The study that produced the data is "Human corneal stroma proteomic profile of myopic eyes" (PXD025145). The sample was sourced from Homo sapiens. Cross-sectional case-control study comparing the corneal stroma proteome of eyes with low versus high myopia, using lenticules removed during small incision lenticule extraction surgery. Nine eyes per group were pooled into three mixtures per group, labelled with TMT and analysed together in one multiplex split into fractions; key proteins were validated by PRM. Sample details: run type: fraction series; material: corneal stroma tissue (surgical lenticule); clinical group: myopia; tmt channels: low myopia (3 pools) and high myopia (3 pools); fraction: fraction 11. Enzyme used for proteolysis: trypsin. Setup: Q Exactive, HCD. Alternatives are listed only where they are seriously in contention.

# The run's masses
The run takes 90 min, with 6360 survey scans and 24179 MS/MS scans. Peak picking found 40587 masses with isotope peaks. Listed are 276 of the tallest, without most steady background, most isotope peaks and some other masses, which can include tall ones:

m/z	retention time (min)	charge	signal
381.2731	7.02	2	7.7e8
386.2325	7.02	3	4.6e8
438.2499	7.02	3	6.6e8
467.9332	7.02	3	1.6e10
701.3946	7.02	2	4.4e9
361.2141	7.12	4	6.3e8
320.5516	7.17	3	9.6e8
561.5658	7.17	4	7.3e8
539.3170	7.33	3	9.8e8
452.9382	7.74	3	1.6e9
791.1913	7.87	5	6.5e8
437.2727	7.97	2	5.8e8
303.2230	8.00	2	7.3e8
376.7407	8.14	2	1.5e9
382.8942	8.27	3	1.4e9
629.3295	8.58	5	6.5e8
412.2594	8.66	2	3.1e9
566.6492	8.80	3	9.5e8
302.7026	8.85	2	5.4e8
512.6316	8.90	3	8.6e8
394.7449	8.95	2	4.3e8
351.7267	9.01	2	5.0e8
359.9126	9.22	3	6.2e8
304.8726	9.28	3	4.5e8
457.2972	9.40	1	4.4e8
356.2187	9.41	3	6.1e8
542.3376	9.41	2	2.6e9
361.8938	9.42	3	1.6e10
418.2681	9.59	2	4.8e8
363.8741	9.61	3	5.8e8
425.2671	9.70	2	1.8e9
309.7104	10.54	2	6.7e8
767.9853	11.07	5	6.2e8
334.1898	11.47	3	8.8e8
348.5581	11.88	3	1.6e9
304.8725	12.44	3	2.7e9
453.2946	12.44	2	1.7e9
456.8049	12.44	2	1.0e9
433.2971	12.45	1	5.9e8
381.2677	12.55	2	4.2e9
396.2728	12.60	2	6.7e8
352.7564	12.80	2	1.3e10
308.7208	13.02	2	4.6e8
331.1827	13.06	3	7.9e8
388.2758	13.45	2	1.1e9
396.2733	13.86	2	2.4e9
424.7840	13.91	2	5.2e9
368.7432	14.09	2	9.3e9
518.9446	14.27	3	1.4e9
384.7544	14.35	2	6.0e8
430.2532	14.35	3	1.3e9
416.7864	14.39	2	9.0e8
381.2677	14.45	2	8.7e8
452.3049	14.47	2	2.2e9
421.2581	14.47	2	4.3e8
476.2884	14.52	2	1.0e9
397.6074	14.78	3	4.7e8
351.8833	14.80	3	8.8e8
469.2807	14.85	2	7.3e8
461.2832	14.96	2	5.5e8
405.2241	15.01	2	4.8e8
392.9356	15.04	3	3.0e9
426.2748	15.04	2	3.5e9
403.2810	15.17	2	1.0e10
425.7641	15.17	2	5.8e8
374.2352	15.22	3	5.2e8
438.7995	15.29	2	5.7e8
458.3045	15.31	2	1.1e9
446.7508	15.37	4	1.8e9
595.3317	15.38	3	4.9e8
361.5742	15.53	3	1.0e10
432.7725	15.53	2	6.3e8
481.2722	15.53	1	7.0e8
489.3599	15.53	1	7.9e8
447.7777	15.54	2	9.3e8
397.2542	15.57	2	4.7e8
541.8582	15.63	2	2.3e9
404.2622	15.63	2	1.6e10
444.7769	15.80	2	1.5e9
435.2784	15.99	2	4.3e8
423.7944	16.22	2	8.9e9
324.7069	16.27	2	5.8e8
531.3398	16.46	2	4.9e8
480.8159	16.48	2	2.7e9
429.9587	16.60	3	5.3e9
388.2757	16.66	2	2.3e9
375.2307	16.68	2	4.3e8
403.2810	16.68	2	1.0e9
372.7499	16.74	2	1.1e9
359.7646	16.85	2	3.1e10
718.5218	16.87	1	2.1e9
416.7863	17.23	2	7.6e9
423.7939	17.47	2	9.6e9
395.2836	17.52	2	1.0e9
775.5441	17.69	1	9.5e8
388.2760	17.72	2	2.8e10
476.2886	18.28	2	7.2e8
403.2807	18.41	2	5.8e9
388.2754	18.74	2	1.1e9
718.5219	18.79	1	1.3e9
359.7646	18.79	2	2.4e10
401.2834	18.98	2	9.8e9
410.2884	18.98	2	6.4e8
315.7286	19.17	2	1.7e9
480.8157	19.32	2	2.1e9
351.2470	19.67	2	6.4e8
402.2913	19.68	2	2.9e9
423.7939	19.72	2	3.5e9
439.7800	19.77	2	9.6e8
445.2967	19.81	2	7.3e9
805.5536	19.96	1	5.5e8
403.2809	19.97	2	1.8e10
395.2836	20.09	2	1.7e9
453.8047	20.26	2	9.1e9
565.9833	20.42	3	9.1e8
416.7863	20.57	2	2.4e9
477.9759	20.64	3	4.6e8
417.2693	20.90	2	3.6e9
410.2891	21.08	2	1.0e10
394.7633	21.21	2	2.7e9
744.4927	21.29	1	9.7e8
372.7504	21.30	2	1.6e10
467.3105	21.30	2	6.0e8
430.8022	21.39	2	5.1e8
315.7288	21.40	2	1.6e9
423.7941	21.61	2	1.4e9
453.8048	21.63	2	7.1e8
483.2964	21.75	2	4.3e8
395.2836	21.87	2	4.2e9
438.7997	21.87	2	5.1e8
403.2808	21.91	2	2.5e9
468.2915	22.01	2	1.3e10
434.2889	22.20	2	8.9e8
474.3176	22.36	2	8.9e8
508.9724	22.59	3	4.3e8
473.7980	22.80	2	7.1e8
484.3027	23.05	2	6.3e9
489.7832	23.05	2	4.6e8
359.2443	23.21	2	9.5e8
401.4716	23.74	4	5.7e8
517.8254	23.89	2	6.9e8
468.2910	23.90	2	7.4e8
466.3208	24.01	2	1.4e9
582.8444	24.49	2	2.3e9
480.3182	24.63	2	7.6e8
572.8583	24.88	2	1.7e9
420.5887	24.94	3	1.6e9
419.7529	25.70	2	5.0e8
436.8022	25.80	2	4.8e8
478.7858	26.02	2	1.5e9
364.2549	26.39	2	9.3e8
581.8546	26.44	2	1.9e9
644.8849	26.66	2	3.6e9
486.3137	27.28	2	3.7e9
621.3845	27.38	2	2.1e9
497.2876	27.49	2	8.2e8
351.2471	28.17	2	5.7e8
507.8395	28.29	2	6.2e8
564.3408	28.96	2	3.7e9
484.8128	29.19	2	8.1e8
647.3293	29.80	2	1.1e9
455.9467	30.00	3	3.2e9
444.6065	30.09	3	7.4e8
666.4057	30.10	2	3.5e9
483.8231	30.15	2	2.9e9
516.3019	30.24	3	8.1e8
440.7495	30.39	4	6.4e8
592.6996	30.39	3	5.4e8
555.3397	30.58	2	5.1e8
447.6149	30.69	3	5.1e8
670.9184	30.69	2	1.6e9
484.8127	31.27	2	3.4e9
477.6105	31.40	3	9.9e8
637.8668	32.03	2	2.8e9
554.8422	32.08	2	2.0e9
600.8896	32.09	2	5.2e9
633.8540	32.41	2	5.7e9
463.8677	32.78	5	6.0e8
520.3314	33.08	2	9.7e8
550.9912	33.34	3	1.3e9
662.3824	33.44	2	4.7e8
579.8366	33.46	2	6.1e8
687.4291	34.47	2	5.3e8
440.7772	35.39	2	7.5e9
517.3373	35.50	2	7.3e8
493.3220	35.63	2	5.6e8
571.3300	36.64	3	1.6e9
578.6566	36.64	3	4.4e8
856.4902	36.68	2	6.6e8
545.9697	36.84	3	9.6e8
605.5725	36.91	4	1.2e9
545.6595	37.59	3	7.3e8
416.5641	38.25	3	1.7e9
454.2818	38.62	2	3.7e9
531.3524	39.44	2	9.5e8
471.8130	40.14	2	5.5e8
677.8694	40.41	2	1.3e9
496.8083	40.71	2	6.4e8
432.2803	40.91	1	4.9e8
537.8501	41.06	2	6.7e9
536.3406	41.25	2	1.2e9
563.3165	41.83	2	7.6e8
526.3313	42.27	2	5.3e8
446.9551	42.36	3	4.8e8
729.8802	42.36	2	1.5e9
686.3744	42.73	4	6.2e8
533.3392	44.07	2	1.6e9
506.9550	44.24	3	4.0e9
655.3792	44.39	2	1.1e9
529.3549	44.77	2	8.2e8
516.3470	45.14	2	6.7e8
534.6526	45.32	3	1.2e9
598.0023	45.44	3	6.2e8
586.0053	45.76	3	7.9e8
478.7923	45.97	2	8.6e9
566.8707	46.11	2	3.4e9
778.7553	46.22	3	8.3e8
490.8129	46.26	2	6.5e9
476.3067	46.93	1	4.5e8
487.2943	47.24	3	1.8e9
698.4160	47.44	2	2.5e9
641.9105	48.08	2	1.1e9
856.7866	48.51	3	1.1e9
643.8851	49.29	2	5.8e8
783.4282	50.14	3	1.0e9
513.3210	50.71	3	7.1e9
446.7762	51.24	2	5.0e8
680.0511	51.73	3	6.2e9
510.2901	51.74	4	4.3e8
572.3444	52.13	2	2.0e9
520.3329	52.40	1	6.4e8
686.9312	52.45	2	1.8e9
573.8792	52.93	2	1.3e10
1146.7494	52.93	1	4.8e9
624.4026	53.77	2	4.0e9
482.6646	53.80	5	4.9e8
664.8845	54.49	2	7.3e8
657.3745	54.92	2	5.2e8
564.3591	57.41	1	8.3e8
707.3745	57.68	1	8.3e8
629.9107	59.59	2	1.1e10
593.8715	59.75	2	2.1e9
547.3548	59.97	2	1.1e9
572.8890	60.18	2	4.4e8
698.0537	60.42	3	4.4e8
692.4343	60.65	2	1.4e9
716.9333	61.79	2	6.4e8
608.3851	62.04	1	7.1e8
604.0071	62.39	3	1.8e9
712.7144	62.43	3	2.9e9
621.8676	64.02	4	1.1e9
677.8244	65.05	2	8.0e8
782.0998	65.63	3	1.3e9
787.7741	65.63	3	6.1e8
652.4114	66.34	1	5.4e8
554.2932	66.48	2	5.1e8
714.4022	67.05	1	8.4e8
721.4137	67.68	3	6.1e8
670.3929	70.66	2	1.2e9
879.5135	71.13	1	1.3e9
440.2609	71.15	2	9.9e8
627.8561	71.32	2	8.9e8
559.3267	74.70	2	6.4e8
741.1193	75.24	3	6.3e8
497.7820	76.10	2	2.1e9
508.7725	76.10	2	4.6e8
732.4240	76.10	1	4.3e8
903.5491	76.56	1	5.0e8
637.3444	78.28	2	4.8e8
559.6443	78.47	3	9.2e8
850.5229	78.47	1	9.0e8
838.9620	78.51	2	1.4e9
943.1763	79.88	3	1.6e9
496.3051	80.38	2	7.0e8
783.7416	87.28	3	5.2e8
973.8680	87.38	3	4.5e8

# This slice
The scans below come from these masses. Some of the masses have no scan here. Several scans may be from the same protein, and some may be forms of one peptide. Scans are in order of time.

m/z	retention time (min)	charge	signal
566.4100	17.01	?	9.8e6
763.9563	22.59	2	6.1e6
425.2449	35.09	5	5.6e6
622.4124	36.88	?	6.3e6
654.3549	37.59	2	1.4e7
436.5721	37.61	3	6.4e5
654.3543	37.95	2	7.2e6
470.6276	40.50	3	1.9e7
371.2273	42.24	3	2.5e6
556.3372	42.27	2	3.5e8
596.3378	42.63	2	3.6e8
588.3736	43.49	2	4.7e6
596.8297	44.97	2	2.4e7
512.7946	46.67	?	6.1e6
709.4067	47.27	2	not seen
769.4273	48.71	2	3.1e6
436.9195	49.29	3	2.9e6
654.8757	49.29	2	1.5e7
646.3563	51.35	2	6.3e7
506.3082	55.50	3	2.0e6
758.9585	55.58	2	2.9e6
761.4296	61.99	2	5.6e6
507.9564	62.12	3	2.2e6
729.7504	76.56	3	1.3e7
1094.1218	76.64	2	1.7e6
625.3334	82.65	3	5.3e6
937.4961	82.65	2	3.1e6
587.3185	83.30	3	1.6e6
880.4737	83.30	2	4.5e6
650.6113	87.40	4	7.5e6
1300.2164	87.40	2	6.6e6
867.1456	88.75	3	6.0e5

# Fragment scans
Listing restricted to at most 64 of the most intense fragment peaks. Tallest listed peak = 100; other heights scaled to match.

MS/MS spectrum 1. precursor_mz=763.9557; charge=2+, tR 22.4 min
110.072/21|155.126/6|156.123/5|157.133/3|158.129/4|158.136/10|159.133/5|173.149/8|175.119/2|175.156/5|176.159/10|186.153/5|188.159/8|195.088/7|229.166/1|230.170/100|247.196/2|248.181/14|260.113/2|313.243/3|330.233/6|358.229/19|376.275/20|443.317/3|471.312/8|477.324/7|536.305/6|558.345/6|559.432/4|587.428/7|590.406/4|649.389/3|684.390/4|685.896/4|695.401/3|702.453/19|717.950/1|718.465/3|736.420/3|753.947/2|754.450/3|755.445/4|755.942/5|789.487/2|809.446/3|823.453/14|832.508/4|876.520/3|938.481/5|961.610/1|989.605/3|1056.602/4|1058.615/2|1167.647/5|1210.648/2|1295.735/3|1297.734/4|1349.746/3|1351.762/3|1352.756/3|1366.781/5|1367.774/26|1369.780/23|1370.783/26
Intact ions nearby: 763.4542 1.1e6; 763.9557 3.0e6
Candidates, best first:
1) [TMT6plex]-QLSHNQLTK[TMT6plex] | 99%
Identified fragments: y1 (376.275) | y2 (477.324) | y3 (590.406) | y4 (718.465) | y5 (832.508) | y7 (1056.602) | b1 (358.229) | b2 (471.312) | b3 (558.345) | b4 (695.401) | b5 (809.446) | a1 (330.233) | a2 (443.317) | precursor-NH3++ (755.445) | imm H (110.072) | tag ion (230.170) | precursor-NH3++ 13C (755.942)

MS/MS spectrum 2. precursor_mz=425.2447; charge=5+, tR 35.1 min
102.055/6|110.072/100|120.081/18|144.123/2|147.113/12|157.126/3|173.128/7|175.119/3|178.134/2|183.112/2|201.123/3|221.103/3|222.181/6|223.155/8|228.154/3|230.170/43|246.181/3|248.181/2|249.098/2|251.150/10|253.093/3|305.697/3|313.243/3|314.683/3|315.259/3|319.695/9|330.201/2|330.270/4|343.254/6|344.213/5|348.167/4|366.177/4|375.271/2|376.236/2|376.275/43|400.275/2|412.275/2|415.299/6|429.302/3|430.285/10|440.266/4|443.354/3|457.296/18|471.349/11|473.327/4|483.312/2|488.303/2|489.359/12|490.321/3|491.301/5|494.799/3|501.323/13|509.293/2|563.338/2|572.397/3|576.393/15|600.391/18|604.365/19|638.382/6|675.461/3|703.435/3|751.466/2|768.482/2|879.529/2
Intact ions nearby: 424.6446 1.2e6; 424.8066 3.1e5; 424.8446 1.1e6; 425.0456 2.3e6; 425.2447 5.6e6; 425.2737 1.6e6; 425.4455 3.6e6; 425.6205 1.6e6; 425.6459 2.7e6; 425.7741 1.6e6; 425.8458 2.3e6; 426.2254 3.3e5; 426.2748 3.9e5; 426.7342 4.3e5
Candidates, best first:
1) [TMT6plex]-ISAHLQHLHLDHN[Deamidated]K[TMT6plex] | 98%
Identified fragments: y1 (376.275) | y2 (491.301) | y3++ (314.683) | b1 (343.254) | b2 (430.285) | b3 (501.323) | b4 (638.382) | b4++ (319.695) | b5 (751.466) | b5++ (376.236) | b6 (879.529) | b6++ (440.266) | b2-H2O (412.275) | b3-H2O (483.312) | a1 (315.259) | a3 (473.327) | internal-HL-CO (223.155) | internal-HL (251.150) | internal-DH (253.093) | internal-HLD (366.177) | imm H (110.072) | tag ion (230.170)

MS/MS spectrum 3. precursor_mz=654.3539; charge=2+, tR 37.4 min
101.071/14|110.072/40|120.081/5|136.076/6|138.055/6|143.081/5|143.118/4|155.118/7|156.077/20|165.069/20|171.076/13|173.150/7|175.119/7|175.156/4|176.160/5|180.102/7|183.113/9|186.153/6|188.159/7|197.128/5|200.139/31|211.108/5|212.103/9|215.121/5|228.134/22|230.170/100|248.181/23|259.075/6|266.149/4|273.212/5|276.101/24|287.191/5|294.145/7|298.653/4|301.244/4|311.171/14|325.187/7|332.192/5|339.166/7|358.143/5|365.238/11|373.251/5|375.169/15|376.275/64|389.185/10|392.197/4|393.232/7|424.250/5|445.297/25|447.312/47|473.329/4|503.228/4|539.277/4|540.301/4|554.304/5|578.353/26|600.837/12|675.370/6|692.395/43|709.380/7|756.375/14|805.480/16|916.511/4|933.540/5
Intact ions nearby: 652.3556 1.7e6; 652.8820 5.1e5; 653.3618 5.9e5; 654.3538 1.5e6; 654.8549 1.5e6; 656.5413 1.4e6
Candidates, best first:
1) NLM[Oxidation]QLNMAK[TMT6plex] | 99%
Identified fragments: y1 (376.275) | y2 (447.312) | y3 (578.353) | y4 (692.395) | y5 (805.480) | y6 (933.540) | b2 (228.134) | b3 (375.169) | b4 (503.228) | y4-NH3 (675.370) | y6-NH3 (916.511) | b2-NH3 (211.108) | b3-CH4SO (311.171) | b3-NH3 (358.143) | a2 (200.139) | internal-LM[Oxidation]Q (389.185) | imm Q (101.071) | tag ion (230.170)

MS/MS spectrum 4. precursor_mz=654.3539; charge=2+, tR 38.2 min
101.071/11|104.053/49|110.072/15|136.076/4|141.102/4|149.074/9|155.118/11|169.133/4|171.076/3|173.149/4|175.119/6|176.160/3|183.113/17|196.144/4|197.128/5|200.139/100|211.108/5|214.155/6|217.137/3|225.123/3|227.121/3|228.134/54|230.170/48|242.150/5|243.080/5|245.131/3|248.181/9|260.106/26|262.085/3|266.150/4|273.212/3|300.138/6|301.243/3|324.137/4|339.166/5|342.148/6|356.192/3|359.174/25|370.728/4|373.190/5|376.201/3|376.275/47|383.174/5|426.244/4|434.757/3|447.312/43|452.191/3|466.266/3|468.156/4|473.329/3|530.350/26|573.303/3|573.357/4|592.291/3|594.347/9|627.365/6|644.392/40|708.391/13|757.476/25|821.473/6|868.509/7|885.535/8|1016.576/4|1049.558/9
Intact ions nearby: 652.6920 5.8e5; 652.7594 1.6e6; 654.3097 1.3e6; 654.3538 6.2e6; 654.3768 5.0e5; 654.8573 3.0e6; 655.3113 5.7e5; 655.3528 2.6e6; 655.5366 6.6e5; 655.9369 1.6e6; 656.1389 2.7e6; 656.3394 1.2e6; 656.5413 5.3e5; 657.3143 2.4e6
The same precursor as scan 3. A modification may sit on another residue here, which would move the fragments between the two sites. Recurring here: that scan's b2, y1 and y2.
Candidates, best first:
1) NLMQLNM[Oxidation]AK[TMT6plex] | 99%
Identified fragments: y1 (376.275) | y2 (447.312) | y3 (594.347) | y4 (708.391) | y5 (821.473) | b2 (228.134) | b3 (359.174) | y3-CH4SO (530.350) | y4-CH4SO (644.392) | y5-CH4SO (757.476) | y6-CH4SO (885.535) | y7-CH4SO (1016.576) | b2-NH3 (211.108) | b3-NH3 (342.148) | a2 (200.139) | internal-QL-CO (214.155) | internal-LM-CO (217.137) | internal-QL (242.150) | internal-LM (245.131) | internal-MQ (260.106) | internal-NM[Oxidation] (262.085) | internal-QLN (356.192) | internal-LMQ (373.190) | imm Q (101.071) | imm M (104.053) | tag ion (230.170)

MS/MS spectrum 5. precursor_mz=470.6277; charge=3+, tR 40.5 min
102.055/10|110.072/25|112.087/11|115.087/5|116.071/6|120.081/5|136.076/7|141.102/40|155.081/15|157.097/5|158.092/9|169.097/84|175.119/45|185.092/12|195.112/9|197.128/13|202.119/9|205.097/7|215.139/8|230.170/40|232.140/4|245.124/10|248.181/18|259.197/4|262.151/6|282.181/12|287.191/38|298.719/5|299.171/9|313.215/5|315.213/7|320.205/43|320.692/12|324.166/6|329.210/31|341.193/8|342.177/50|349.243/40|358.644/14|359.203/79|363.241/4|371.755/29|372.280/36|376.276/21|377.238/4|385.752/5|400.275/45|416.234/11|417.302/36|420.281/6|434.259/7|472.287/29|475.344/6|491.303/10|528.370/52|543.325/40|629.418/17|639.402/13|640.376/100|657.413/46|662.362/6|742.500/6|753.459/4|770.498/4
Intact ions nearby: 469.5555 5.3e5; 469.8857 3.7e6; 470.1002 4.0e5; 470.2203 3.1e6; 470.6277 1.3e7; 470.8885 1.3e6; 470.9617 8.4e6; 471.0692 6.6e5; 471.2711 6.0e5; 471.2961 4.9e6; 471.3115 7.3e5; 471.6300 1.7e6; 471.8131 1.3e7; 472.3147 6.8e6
Candidates, best first:
1) GLK[TMT6plex]EIPAIPSR | 99%
Identified fragments: y1 (175.119) | y2 (262.151) | y3 (359.203) | y4 (472.287) | y5 (543.325) | y6 (640.376) | y6++ (320.692) | y7 (753.459) | y7++ (377.238) | b3 (528.370) | b4 (657.413) | b4++ (329.210) | b5 (770.498) | b5++ (385.752) | y1-NH3 (158.092) | y2-NH3 (245.124) | y3-H2O (341.193) | y3-NH3 (342.177) | b4-H2O (639.402) | b4-H2O++ (320.205) | a4 (629.418) | a5 (742.500) | internal-PA-CO (141.102) | internal-PS-CO (157.097) | internal-PA (169.097) | internal-PS (185.092) | internal-IPA (282.181) | imm E (102.055) | imm R-NH3 (112.087) | tag ion (230.170)

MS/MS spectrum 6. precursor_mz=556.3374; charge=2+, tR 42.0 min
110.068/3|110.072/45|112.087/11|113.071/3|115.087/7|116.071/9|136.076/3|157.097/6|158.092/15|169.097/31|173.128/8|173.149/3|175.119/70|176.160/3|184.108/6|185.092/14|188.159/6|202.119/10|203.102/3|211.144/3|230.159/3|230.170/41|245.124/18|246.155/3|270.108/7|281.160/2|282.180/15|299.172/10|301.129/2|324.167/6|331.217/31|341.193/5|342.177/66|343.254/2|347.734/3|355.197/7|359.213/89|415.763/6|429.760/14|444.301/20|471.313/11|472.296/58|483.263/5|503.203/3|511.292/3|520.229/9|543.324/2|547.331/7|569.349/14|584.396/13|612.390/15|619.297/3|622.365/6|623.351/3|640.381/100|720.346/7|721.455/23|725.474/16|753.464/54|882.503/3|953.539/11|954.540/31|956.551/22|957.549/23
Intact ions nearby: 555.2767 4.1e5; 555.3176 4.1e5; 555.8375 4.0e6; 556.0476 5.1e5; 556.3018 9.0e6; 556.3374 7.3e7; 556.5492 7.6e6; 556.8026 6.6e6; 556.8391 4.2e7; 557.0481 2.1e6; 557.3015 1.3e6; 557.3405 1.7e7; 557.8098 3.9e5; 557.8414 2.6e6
Compared with scan 5, this peptide measures about 298.20 Da lighter. The peaks in common include that scan's y1 and y5. Shifted by that mass: that scan's b4 to 359.213 (b1 here), b5 to 472.296 (b2 here).
Candidates, best first:
1) [TMT6plex]-EIPAIPSR | 95%
Identified fragments: y1 (175.119) | y5 (543.324) | b1 (359.213) | b2 (472.296) | b3 (569.349) | b4 (640.381) | b5 (753.464) | y1-NH3 (158.092) | y2-NH3 (245.124) | y3-H2O (341.193) | y3-NH3 (342.177) | y6-NH3 (623.351) | a1 (331.217) | a2 (444.301) | a4 (612.390) | a5 (725.474) | precursor-H2O++ (547.331) | internal-PS-CO (157.097) | internal-PA (169.097) | internal-PS (185.092) | internal-IP (211.144) | internal-IPA (282.180) | imm R-NH3 (112.087) | tag ion (230.170)

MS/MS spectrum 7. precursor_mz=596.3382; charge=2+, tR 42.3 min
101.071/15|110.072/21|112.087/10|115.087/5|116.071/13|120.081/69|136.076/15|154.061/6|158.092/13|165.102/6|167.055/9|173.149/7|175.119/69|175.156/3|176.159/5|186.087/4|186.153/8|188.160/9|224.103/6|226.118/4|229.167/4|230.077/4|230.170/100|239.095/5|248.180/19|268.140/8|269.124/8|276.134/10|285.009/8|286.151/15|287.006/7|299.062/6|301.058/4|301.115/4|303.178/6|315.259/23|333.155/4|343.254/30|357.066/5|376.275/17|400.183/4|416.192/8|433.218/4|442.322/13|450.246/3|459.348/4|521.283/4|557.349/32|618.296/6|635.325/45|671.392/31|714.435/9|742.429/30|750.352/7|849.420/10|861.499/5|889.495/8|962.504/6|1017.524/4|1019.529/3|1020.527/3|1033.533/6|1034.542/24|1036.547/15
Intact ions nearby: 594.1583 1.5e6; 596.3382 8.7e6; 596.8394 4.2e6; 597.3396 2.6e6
Candidates, best first:
1) [TMT6plex]-LVDNAFQR | 99%
Identified fragments: y1 (175.119) | y2 (303.178) | y3 (450.246) | y4 (521.283) | y5 (635.325) | y6 (750.352) | y7 (849.420) | b1 (343.254) | b2 (442.322) | b3 (557.349) | b4 (671.392) | b5 (742.429) | b6 (889.495) | y1-NH3 (158.092) | y2-NH3 (286.151) | y3-NH3 (433.218) | y5-NH3 (618.296) | a1 (315.259) | a5 (714.435) | a6 (861.499) | internal-NA (186.087) | internal-DN (230.077) | internal-FQ (276.134) | internal-DNA (301.115) | internal-NAF (333.155) | internal-VDNA (400.183) | imm Q (101.071) | imm R-NH3 (112.087) | imm F (120.081) | tag ion (230.170)

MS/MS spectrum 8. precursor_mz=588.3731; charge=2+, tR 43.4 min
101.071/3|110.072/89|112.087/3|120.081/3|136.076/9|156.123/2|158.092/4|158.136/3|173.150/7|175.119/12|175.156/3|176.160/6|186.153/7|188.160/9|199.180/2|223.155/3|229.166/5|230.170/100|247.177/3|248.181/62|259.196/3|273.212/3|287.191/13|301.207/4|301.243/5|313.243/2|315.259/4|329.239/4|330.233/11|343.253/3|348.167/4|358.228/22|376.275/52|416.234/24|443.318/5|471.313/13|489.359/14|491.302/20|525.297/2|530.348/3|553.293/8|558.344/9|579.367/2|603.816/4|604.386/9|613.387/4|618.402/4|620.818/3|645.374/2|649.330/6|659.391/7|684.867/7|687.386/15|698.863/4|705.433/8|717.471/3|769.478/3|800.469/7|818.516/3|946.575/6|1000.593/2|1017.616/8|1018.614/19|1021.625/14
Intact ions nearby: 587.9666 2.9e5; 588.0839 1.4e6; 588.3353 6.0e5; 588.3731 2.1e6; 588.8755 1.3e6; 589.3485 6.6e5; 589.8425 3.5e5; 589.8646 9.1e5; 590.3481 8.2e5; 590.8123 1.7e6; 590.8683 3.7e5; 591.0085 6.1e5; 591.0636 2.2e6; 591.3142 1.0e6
Candidates, best first:
1) [TMT6plex]-GALSQ[Deamidated]LK[TMT6plex] | 99%
Identified fragments: y1 (376.275) | y2 (489.359) | y3 (618.402) | y4 (705.433) | y5 (818.516) | b1 (287.191) | b2 (358.228) | b3 (471.313) | b4 (558.344) | b5 (687.386) | b6 (800.469) | a1 (259.196) | a2 (330.233) | a3 (443.318) | a4 (530.348) | a5 (659.391) | precursor-H2O++ (579.367) | tag ion (230.170)

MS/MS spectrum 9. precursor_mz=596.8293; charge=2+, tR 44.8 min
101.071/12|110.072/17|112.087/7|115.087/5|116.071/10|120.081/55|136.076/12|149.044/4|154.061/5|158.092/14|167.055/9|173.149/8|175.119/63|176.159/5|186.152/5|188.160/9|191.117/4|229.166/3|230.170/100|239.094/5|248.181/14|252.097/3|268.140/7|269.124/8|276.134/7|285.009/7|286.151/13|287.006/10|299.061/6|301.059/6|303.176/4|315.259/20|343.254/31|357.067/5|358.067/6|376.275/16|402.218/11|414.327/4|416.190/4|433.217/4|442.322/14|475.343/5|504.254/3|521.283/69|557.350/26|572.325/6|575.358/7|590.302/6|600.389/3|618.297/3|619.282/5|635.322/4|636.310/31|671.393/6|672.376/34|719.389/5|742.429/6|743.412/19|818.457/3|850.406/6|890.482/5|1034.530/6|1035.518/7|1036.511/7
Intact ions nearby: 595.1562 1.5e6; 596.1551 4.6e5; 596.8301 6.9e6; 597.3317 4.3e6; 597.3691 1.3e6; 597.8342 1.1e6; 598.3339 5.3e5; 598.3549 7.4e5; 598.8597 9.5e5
Compared with scan 7, this peptide measures about 0.98 Da heavier. Shared peaks include that scan's b1, b2, b3, y1, y2 and y4. Shifted by that mass: that scan's b4 to 672.376, b5 to 743.412, b6 to 890.482, y5 to 636.310, y7 to 850.406.
Candidates, best first:
1) [TMT6plex]-LVDN[Deamidated]AFQR | 99%
Identified fragments: y1 (175.119) | y2 (303.176) | y4 (521.283) | y5 (636.310) | y7 (850.406) | b1 (343.254) | b2 (442.322) | b3 (557.350) | b4 (672.376) | b5 (743.412) | b6 (890.482) | y1-NH3 (158.092) | y2-NH3 (286.151) | y3-NH3 (433.217) | y4-NH3 (504.254) | y5-NH3 (619.282) | a1 (315.259) | a2 (414.327) | internal-FQ (276.134) | imm Q (101.071) | imm R-NH3 (112.087) | imm F (120.081) | tag ion (230.170)

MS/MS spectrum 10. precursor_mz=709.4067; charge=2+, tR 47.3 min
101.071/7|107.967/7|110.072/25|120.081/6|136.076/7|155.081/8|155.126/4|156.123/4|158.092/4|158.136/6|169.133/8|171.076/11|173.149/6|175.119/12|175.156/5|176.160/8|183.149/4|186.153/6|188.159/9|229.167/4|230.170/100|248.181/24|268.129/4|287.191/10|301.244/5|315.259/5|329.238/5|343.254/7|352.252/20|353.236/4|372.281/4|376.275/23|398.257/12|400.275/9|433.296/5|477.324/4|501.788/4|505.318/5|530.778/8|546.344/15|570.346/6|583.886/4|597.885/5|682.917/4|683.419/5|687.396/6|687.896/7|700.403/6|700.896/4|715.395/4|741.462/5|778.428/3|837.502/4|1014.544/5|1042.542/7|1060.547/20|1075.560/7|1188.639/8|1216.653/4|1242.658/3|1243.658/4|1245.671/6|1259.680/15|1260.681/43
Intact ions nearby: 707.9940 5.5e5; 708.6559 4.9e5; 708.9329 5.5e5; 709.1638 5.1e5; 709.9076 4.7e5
Candidates, best first: none found

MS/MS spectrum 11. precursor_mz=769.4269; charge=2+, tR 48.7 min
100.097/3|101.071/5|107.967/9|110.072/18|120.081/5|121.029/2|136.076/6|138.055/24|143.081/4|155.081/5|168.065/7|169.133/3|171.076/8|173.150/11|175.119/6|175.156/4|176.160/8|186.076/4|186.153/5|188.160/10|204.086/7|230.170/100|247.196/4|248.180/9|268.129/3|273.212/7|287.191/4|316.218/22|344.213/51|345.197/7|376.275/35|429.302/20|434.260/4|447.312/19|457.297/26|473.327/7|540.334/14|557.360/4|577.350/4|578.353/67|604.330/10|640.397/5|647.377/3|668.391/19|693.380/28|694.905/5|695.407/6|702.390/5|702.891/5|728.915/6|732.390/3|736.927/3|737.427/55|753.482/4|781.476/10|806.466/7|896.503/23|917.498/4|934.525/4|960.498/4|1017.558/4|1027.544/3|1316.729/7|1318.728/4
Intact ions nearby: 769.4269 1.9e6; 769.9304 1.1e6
Against scan 3, this peptide measures about 230.15 Da heavier. Shared peaks include that scan's y1, y2 and y3.
Candidates, best first:
1) [TMT6plex]-NLM[Oxidation]QLN[Deamidated]MAK[TMT6plex] | 99%
Identified fragments: y1 (376.275) | y2 (447.312) | y3 (578.353) | y4 (693.380) | y5 (806.466) | y6 (934.525) | b1 (344.213) | b2 (457.297) | b3 (604.330) | b4 (732.390) | b6 (960.498) | y6-NH3 (917.498) | y7-CH4SO (1017.558) | b3-CH4SO (540.334) | b4-CH4SO (668.391) | b5-CH4SO (781.476) | b6-CH4SO (896.503) | b7-CH4SO (1027.544) | a1 (316.218) | a2 (429.302) | precursor-CH4SO++ (737.427) | imm Q (101.071) | tag ion (230.170)

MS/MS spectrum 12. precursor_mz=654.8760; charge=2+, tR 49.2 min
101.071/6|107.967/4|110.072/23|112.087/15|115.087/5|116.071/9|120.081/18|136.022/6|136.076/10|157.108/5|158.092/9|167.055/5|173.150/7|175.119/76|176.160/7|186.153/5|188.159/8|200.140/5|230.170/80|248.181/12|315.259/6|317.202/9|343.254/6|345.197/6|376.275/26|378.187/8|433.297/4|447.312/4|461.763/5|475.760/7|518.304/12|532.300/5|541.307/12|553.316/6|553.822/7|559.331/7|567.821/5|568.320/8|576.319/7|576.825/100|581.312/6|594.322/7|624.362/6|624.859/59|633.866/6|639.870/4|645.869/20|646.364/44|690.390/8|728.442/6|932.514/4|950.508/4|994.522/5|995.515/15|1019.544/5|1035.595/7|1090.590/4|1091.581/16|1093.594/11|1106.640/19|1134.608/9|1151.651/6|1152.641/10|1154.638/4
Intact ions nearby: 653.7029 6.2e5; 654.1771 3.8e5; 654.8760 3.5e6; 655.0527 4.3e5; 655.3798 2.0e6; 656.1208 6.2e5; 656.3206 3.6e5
Candidates, best first:
1) [TMT6plex]-SLEQLQLAR with a sodium ion in place of a proton (+21.982 Da); the site is not settled | 90%
Identified fragments: y1 (175.119) | y6 (728.442) | b1 (317.202) | b3 (581.312) | b6 (950.508) | y1-H2O (157.108) | y1-NH3 (158.092) | a3 (553.316) | precursor-H2O++ (645.869) | precursor-NH3++ (646.364) | imm Q (101.071) | imm R-NH3 (112.087) | tag ion (230.170)

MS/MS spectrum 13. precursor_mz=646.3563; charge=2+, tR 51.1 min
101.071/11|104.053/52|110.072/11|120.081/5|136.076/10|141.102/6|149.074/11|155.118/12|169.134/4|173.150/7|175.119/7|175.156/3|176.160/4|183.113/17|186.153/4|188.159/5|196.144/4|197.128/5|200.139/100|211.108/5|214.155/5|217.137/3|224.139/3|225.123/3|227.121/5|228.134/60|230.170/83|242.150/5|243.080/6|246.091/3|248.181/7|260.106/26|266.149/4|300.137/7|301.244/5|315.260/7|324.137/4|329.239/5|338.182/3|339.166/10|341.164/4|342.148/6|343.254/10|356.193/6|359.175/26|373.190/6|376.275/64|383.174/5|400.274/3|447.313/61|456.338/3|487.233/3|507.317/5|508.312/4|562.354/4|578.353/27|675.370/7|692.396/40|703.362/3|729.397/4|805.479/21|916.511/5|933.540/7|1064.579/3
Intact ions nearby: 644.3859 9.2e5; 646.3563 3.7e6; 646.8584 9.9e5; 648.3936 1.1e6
Relative to scan 3, the neutral mass is about 16.00 Da lighter. The peaks in common include that scan's b2, y1, y2, y3, y4, y5 and y6. Shifted by that mass: that scan's b3 to 359.175, b4 to 487.233.
Candidates, best first:
1) NLMQLNMAK[TMT6plex] | 99%
Identified fragments: y1 (376.275) | y2 (447.313) | y3 (578.353) | y4 (692.396) | y5 (805.479) | y6 (933.540) | y7 (1064.579) | b2 (228.134) | b3 (359.175) | b4 (487.233) | y4-NH3 (675.370) | y6-NH3 (916.511) | b2-NH3 (211.108) | b3-H2O (341.164) | b3-NH3 (342.148) | a2 (200.139) | internal-QL-CO (214.155) | internal-QL (242.150) | internal-NM (246.091) | internal-MQ (260.106) | internal-QLN (356.193) | internal-LMQ (373.190) | imm Q (101.071) | imm M (104.053) | tag ion (230.170)

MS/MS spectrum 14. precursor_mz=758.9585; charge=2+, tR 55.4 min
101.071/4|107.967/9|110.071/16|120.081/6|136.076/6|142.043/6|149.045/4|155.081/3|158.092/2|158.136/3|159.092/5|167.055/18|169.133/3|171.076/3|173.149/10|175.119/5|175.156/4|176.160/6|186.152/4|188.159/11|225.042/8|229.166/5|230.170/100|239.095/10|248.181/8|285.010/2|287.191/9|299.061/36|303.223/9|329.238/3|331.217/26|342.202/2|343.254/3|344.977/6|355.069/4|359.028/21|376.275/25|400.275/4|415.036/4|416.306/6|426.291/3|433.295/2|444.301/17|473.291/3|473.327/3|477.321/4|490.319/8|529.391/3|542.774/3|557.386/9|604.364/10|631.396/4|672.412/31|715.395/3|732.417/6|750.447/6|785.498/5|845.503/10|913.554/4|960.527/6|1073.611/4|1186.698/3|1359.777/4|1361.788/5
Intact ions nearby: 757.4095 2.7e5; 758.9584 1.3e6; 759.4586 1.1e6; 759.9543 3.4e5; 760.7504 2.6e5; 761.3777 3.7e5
Candidates, best first:
1) [TMT6plex]-TLLDLQNNK[TMT6plex] | 99%
Identified fragments: y1 (376.275) | y2 (490.319) | y3 (604.364) | y4 (732.417) | y5 (845.503) | y6 (960.527) | y7 (1073.611) | y8 (1186.698) | b1 (331.217) | b2 (444.301) | b3 (557.386) | b4 (672.412) | b5 (785.498) | b6 (913.554) | y2-NH3 (473.291) | y4-NH3 (715.395) | b2-H2O (426.291) | a1 (303.223) | a2 (416.306) | a3 (529.391) | precursor-NH3++ (750.447) | internal-LLD (342.202) | imm Q (101.071) | tag ion (230.170)

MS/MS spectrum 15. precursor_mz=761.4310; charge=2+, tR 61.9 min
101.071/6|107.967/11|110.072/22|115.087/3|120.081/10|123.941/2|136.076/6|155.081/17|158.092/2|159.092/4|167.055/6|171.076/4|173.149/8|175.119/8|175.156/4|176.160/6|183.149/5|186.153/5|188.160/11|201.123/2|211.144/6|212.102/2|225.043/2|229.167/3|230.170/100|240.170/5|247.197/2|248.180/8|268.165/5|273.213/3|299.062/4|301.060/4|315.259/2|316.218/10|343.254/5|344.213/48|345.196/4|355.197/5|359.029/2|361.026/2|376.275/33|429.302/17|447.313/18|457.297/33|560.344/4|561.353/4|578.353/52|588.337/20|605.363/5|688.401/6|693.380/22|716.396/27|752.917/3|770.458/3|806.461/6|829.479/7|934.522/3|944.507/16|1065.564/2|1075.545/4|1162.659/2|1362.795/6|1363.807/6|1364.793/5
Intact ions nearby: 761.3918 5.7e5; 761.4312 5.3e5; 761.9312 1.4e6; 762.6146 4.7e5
Against scan 11, this peptide measures about 15.99 Da lighter. The peaks in common include that scan's b1, b2, y1, y2, y3, y4, y5 and y6. Moved by the same mass: scan 11's b3 to 588.337, b4 to 716.396, b6 to 944.507.
Candidates, best first:
1) [TMT6plex]-NLMQLN[Deamidated]MAK[TMT6plex] | 99%
Identified fragments: y1 (376.275) | y2 (447.313) | y3 (578.353) | y4 (693.380) | y5 (806.461) | y6 (934.522) | y7 (1065.564) | b1 (344.213) | b2 (457.297) | b3 (588.337) | b4 (716.396) | b5 (829.479) | b6 (944.507) | b7 (1075.545) | a1 (316.218) | a2 (429.302) | a3 (560.344) | a4 (688.401) | precursor-NH3++ (752.917) | imm Q (101.071) | tag ion (230.170)

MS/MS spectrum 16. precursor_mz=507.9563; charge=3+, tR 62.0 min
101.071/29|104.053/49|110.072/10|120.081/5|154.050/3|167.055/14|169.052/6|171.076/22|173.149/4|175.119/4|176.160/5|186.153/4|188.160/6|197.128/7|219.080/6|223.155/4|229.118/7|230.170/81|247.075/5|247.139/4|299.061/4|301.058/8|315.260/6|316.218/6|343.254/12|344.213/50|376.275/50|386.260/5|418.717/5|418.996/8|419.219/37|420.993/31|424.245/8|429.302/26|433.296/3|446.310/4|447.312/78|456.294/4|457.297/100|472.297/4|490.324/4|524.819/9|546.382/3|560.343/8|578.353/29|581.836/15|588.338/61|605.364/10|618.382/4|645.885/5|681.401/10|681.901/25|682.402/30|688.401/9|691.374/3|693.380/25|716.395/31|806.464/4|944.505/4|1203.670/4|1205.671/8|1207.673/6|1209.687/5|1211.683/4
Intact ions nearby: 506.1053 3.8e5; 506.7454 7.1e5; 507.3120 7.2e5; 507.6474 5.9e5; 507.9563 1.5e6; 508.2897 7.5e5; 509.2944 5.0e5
Same neutral mass as scan 15, in a different charge state and at about the same time. The peaks in common include scan 15's b3, b4, b6, y1, y2, y3, y4 and y5.
Candidates, best first:
1) [TMT6plex]-NLMQLN[Deamidated]MAK[TMT6plex] | 99%
Identified fragments: y1 (376.275) | y2 (447.312) | y3 (578.353) | y4 (693.380) | y5 (806.464) | b1 (344.213) | b2 (457.297) | b3 (588.338) | b4 (716.395) | b6 (944.505) | a1 (316.218) | a2 (429.302) | a3 (560.343) | a4 (688.401) | internal-N[Deamidated]M-CO (219.080) | internal-LN[Deamidated] (229.118) | internal-N[Deamidated]M (247.075) | imm Q (101.071) | imm M (104.053) | tag ion (230.170)

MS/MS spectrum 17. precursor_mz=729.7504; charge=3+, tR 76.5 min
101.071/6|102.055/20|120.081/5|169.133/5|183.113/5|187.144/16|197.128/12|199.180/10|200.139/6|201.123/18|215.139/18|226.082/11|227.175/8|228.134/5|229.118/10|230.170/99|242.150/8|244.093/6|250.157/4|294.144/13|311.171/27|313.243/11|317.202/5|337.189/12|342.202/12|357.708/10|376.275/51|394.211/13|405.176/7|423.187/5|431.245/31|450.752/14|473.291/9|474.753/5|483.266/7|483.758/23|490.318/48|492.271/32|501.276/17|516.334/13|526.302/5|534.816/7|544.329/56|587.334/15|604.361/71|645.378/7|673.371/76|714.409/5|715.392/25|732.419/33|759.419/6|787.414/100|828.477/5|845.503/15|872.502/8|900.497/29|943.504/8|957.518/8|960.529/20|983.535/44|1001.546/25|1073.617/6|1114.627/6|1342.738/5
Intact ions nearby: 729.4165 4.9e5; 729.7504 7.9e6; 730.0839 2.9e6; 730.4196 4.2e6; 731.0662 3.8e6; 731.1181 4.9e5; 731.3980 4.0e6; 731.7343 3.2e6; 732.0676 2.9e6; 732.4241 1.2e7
Compared with scan 14, the neutral mass is about 670.33 Da heavier. The peaks in common include that scan's y1, y2, y3, y4, y5, y6 and y7. Moved by the same mass: that scan's b1 to 1001.546 (b7 here), b2 to 1114.627 (b8 here), b4 to 1342.738 (b10 here).
Candidates, best first:
1) [TMT6plex]-SNLENLTLLDLQNNK[TMT6plex] | 99%
Identified fragments: y1 (376.275) | y2 (490.318) | y3 (604.361) | y4 (732.419) | y5 (845.503) | y6 (960.529) | y7 (1073.617) | b1 (317.202) | b2 (431.245) | b3 (544.329) | b4 (673.371) | b5 (787.414) | b6 (900.497) | b7 (1001.546) | b8 (1114.627) | b10 (1342.738) | y2-NH3 (473.291) | y3-NH3 (587.334) | y4-H2O (714.409) | y4-NH3 (715.392) | y5-NH3 (828.477) | y6-NH3 (943.504) | b7-H2O (983.535) | a3 (516.334) | a4 (645.378) | a5 (759.419) | a6 (872.502) | internal-LT-CO (187.144) | internal-LT-H2O (197.128) | internal-LL-CO (199.180) | internal-NL-CO (200.139) | internal-LD-CO (201.123) | internal-LT (215.139) | internal-EN-H2O (226.082) | internal-LL (227.175) | internal-NL (228.134) | internal-LD (229.118) | internal-LQ (242.150) | internal-EN (244.093) | internal-LLD (342.202) | imm Q (101.071) | imm E (102.055) | tag ion (230.170)

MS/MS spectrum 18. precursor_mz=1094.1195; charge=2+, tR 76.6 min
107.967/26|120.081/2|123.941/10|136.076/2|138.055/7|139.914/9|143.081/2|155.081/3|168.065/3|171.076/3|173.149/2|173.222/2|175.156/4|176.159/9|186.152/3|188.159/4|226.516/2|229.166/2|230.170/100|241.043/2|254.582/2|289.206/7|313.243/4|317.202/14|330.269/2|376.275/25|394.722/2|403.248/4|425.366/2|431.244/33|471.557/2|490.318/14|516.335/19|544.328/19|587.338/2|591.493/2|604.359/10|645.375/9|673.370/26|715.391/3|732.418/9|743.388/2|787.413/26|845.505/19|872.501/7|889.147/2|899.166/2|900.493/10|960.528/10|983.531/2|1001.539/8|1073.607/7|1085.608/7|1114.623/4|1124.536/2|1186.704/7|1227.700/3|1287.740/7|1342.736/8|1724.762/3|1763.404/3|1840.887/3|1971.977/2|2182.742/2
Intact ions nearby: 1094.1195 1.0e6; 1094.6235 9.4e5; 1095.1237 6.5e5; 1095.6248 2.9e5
Same neutral mass as scan 17, at another charge and at about the same time. Recurring here: scan 17's b10, y1, y2, y3, y4, y5, y6 and y7.
Candidates, best first:
1) [TMT6plex]-SNLENLTLLDLQNNK[TMT6plex] | 99%
Identified fragments: y1 (376.275) | y2 (490.318) | y3 (604.359) | y4 (732.418) | y5 (845.505) | y6 (960.528) | y7 (1073.607) | y8 (1186.704) | y9 (1287.740) | b1 (317.202) | b2 (431.244) | b3 (544.328) | b4 (673.370) | b5 (787.413) | b6 (900.493) | b7 (1001.539) | b8 (1114.623) | b9 (1227.700) | b10 (1342.736) | y3-NH3 (587.338) | y4-NH3 (715.391) | b7-H2O (983.531) | a1 (289.206) | a2 (403.248) | a3 (516.335) | a4 (645.375) | a6 (872.501) | precursor-NH3++ (1085.608) | tag ion (230.170)

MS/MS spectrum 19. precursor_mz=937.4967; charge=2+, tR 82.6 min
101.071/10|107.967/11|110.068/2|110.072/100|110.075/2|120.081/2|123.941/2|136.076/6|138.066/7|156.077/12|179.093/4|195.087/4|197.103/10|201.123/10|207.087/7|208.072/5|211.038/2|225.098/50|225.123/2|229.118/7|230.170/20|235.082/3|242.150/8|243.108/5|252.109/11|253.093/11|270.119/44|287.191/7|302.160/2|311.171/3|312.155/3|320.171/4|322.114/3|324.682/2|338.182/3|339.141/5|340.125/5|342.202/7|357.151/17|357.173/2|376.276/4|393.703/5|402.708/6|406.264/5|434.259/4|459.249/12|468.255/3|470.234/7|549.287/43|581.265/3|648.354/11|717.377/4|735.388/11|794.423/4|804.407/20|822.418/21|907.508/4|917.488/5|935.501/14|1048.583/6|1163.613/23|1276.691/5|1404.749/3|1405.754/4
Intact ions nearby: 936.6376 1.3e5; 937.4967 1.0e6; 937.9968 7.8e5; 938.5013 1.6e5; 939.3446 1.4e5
Candidates, best first:
1) [TMT6plex]-GFDVSSILDLQLSHN | 99%
Identified fragments: y2 (270.119) | y3 (357.151) | y4 (470.234) | b1 (287.191) | b2 (434.259) | b3 (549.287) | b4 (648.354) | b5 (735.388) | b6 (822.418) | b7 (935.501) | b8 (1048.583) | b9 (1163.613) | b10 (1276.691) | b11 (1404.749) | y2-H2O (252.109) | y2-NH3 (253.093) | y3-H2O (339.141) | y3-NH3 (340.125) | y5-NH3 (581.265) | b5-H2O (717.377) | b6-H2O (804.407) | b7-H2O (917.488) | a2 (406.264) | a6 (794.423) | a7 (907.508) | internal-SH-CO (197.103) | internal-SI (201.123) | internal-SH-H2O (207.087) | internal-SH (225.098) | internal-LD (229.118) | internal-LQ (242.150) | internal-LSH-H2O (320.171) | internal-LSH (338.182) | internal-ILD (342.202) | internal-DLQ (357.173) | imm Q (101.071) | imm H (110.072) | imm F (120.081) | tag ion (230.170) | b11 13C (1405.754)

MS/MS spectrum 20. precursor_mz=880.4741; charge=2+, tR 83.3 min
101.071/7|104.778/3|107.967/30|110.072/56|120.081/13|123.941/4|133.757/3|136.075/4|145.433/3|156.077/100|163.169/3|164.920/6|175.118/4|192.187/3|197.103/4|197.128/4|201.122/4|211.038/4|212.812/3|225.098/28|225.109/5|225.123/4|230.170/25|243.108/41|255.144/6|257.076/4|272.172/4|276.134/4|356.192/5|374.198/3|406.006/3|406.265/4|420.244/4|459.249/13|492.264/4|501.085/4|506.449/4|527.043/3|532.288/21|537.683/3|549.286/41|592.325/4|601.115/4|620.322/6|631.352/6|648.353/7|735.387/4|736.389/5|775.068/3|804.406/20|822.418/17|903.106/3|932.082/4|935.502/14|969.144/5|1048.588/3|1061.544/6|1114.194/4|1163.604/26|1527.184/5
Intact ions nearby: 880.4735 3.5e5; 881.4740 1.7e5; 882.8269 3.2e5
Against scan 19, the neutral mass is about 114.05 Da lighter. The peaks in common include scan 19's b3, b4, b5, b6, b7, b8 and b9. Shifted by that mass: that scan's y2 to 156.077 (y1 here), y3 to 243.108 (y2 here), y4 to 356.192 (y3 here).
Candidates, best first:
1) [TMT6plex]-GFDVSSILDLQLSH | 99%
Identified fragments: y1 (156.077) | y2 (243.108) | y3 (356.192) | b3 (549.286) | b4 (648.353) | b5 (735.387) | b6 (822.418) | b7 (935.502) | b8 (1048.588) | b9 (1163.604) | y2-H2O (225.098) | b6-H2O (804.406) | a2 (406.265) | internal-SI (201.122) | imm Q (101.071) | imm H (110.072) | imm F (120.081) | tag ion (230.170)

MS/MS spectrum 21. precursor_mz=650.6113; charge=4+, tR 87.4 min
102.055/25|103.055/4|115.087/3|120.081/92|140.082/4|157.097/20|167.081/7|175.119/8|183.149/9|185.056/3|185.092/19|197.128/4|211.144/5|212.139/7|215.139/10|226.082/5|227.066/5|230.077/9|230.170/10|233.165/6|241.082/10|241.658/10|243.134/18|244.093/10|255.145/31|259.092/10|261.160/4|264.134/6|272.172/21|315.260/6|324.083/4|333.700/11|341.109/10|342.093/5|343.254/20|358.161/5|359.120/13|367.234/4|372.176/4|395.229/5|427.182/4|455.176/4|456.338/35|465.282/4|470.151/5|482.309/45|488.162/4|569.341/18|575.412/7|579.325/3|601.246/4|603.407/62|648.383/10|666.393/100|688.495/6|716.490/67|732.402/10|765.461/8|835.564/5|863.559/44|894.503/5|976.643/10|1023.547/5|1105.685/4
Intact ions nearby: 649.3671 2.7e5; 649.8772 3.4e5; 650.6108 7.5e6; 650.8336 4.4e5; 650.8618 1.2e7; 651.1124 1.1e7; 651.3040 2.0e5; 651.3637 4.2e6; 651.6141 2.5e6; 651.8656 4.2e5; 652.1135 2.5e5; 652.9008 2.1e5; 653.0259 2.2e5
Candidates, best first:
1) [TMT6plex]-LLFLFLEDNELEEVPSPLPR | 99%
Identified fragments: y1 (175.119) | y2 (272.172) | y4 (482.309) | y4++ (241.658) | y5 (569.341) | y6 (666.393) | y6++ (333.700) | y7 (765.461) | y8 (894.503) | y9 (1023.547) | b1 (343.254) | b2 (456.338) | b3 (603.407) | b4 (716.490) | b5 (863.559) | b6 (976.643) | b7 (1105.685) | y2-NH3 (255.145) | y4-NH3 (465.282) | y6-H2O (648.383) | a1 (315.260) | a3 (575.412) | a4 (688.495) | a5 (835.564) | internal-PS-CO (157.097) | internal-PS-H2O (167.081) | internal-PL-CO (183.149) | internal-PS (185.092) | internal-VP (197.128) | internal-PL (211.144) | internal-LE-CO (215.139) | internal-NE-H2O (226.082) | internal-DN (230.077) | internal-LF-CO (233.165) | internal-EE-H2O (241.082) | internal-LE (243.134) | internal-NE (244.093) | internal-EE (259.092) | internal-LF (261.160) | internal-EDN-H2O (341.109) | internal-LED (358.161) | internal-EDN (359.120) | internal-ELE (372.176) | internal-PSPL (395.229) | internal-EDNE (488.162) | imm E (102.055) | imm F (120.081) | tag ion (230.170)

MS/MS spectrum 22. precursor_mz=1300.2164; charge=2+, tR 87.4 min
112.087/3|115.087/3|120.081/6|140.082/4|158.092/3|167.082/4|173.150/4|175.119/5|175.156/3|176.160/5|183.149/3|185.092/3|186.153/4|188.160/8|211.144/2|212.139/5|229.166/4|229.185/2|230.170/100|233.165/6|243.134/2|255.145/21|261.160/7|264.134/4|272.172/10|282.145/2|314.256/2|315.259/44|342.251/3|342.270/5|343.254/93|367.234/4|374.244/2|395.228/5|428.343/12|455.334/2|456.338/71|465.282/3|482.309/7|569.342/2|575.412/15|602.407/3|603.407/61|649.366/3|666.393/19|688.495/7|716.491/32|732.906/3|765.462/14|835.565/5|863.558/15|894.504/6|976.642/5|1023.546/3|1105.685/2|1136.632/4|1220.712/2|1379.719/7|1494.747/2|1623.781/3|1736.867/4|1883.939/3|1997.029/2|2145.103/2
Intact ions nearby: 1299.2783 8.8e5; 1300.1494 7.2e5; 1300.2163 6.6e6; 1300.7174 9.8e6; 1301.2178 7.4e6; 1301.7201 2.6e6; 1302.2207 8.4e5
Same neutral mass as scan 21, at another charge and at about the same time. Shared peaks include scan 21's y1, y2, y4, y5, y6, y7, y8 and y9.
Candidates, best first:
1) [TMT6plex]-LLFLFLEDNELEEVPSPLPR | 99%
Identified fragments: y1 (175.119) | y2 (272.172) | y4 (482.309) | y5 (569.342) | y6 (666.393) | y7 (765.462) | y8 (894.504) | y9 (1023.546) | y10 (1136.632) | y12 (1379.719) | y13 (1494.747) | y14 (1623.781) | y15 (1736.867) | y16 (1883.939) | y17 (1997.029) | b1 (343.254) | b2 (456.338) | b3 (603.407) | b4 (716.491) | b5 (863.558) | b6 (976.642) | b7 (1105.685) | b8 (1220.712) | y1-NH3 (158.092) | y2-NH3 (255.145) | y4-NH3 (465.282) | y6-NH3 (649.366) | a1 (315.259) | a2 (428.343) | a3 (575.412) | a4 (688.495) | a5 (835.565) | internal-PS-H2O (167.082) | internal-PL-CO (183.149) | internal-PS (185.092) | internal-PL (211.144) | internal-LF-CO (233.165) | internal-LE (243.134) | internal-LF (261.160) | internal-PSP-H2O (264.134) | internal-PSP (282.145) | internal-LFL (374.244) | internal-PSPL (395.228) | imm R-NH3 (112.087) | imm F (120.081) | tag ion (230.170)

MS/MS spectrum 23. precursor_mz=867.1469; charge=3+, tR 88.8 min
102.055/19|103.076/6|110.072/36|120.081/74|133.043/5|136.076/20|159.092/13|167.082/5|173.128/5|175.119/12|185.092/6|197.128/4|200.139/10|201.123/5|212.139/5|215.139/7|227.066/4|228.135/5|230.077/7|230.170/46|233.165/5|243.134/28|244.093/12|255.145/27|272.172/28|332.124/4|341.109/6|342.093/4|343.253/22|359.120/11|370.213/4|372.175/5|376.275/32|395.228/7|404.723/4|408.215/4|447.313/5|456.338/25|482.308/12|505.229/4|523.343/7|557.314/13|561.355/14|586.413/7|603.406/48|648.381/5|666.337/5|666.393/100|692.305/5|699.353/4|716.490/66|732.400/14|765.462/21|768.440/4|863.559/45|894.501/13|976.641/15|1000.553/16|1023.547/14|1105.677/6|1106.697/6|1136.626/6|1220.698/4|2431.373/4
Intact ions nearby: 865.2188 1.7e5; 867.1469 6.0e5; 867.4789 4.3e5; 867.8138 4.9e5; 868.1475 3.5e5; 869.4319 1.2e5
Same neutral mass as scan 22, in a different charge state. Recurring here: scan 22's y1, y2, y4, y6, y7, y8, y9 and y10.
Candidates, best first:
1) [TMT6plex]-LLFLFLEDNELEEVPSPLPR | 99%
Identified fragments: y1 (175.119) | y2 (272.172) | y4 (482.308) | y6 (666.393) | y7 (765.462) | y8 (894.501) | y9 (1023.547) | y10 (1136.626) | b1 (343.253) | b2 (456.338) | b3 (603.406) | b4 (716.490) | b5 (863.559) | b6 (976.641) | b7 (1105.677) | y2-NH3 (255.145) | y6-H2O (648.381) | internal-PS-H2O (167.082) | internal-PS (185.092) | internal-VP (197.128) | internal-LE-CO (215.139) | internal-DN (230.077) | internal-LE (243.134) | internal-NE (244.093) | internal-EDN-H2O (341.109) | internal-EDN (359.120) | internal-ELE (372.175) | internal-PSPL (395.228) | internal-FLED (505.229) | imm E (102.055) | imm F (120.081) | tag ion (230.170)

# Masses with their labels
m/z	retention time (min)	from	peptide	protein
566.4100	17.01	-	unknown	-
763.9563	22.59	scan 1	[TMT6plex]-QLSHNQLTK[TMT6plex]	KERA
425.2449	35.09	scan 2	[TMT6plex]-ISAHLQHLHLDHN[Deamidated]K[TMT6plex]	KERA
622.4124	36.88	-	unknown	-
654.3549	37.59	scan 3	NLM[Oxidation]QLNMAK[TMT6plex]	KERA
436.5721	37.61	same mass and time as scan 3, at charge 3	NLM[Oxidation]QLNMAK[TMT6plex]	KERA
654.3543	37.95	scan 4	NLMQLNM[Oxidation]AK[TMT6plex]	KERA
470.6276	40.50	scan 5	GLK[TMT6plex]EIPAIPSR	KERA
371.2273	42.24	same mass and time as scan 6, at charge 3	[TMT6plex]-EIPAIPSR	KERA
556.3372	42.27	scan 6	[TMT6plex]-EIPAIPSR	KERA
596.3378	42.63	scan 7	[TMT6plex]-LVDNAFQR	KERA
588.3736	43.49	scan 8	[TMT6plex]-GALSQ[Deamidated]LK[TMT6plex]	KERA
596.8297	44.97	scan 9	[TMT6plex]-LVDN[Deamidated]AFQR	KERA
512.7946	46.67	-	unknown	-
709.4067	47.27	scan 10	unknown	-
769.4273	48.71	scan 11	[TMT6plex]-NLM[Oxidation]QLN[Deamidated]MAK[TMT6plex]	KERA
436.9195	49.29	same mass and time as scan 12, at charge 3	[TMT6plex]-SLEQLQLAR, carrying a sodium ion in place of a proton (+21.982 Da) at an undetermined site	KERA
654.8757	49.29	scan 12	[TMT6plex]-SLEQLQLAR plus a sodium ion in place of a proton (+21.982 Da), site not determined	KERA
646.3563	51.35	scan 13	NLMQLNMAK[TMT6plex]	KERA
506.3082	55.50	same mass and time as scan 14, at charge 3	[TMT6plex]-TLLDLQNNK[TMT6plex]	KERA (or a close relative)
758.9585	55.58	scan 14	[TMT6plex]-TLLDLQNNK[TMT6plex]	KERA (or a close relative)
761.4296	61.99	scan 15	[TMT6plex]-NLMQLN[Deamidated]MAK[TMT6plex]	KERA
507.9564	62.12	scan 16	[TMT6plex]-NLMQLN[Deamidated]MAK[TMT6plex]	KERA
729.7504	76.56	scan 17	[TMT6plex]-SNLENLTLLDLQNNK[TMT6plex]	KERA
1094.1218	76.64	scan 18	[TMT6plex]-SNLENLTLLDLQNNK[TMT6plex]	KERA
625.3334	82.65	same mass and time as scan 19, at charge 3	[TMT6plex]-GFDVSSILDLQLSHN	KERA
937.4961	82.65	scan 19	[TMT6plex]-GFDVSSILDLQLSHN	KERA
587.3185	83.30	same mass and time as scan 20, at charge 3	[TMT6plex]-GFDVSSILDLQLSH	KERA
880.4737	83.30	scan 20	[TMT6plex]-GFDVSSILDLQLSH	KERA
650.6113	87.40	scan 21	[TMT6plex]-LLFLFLEDNELEEVPSPLPR	KERA
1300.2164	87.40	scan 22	[TMT6plex]-LLFLFLEDNELEEVPSPLPR	KERA
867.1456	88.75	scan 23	[TMT6plex]-LLFLFLEDNELEEVPSPLPR	KERA

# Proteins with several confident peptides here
- Scans 1, 2, 3, 4, 5, 6, 7, 8, 9, 11, 12, 13, 14, 15, 16, 17, 18, 19, 20, 21, 22 and 23: 13 peptides of Keratocan (KERA, O60938). These scans cover residues 62-72, 115-121, 123-151, 163-185, 193-201, 258-276 and 280-293 of its 352 residues. 1 of the peptides could also come from a close relative.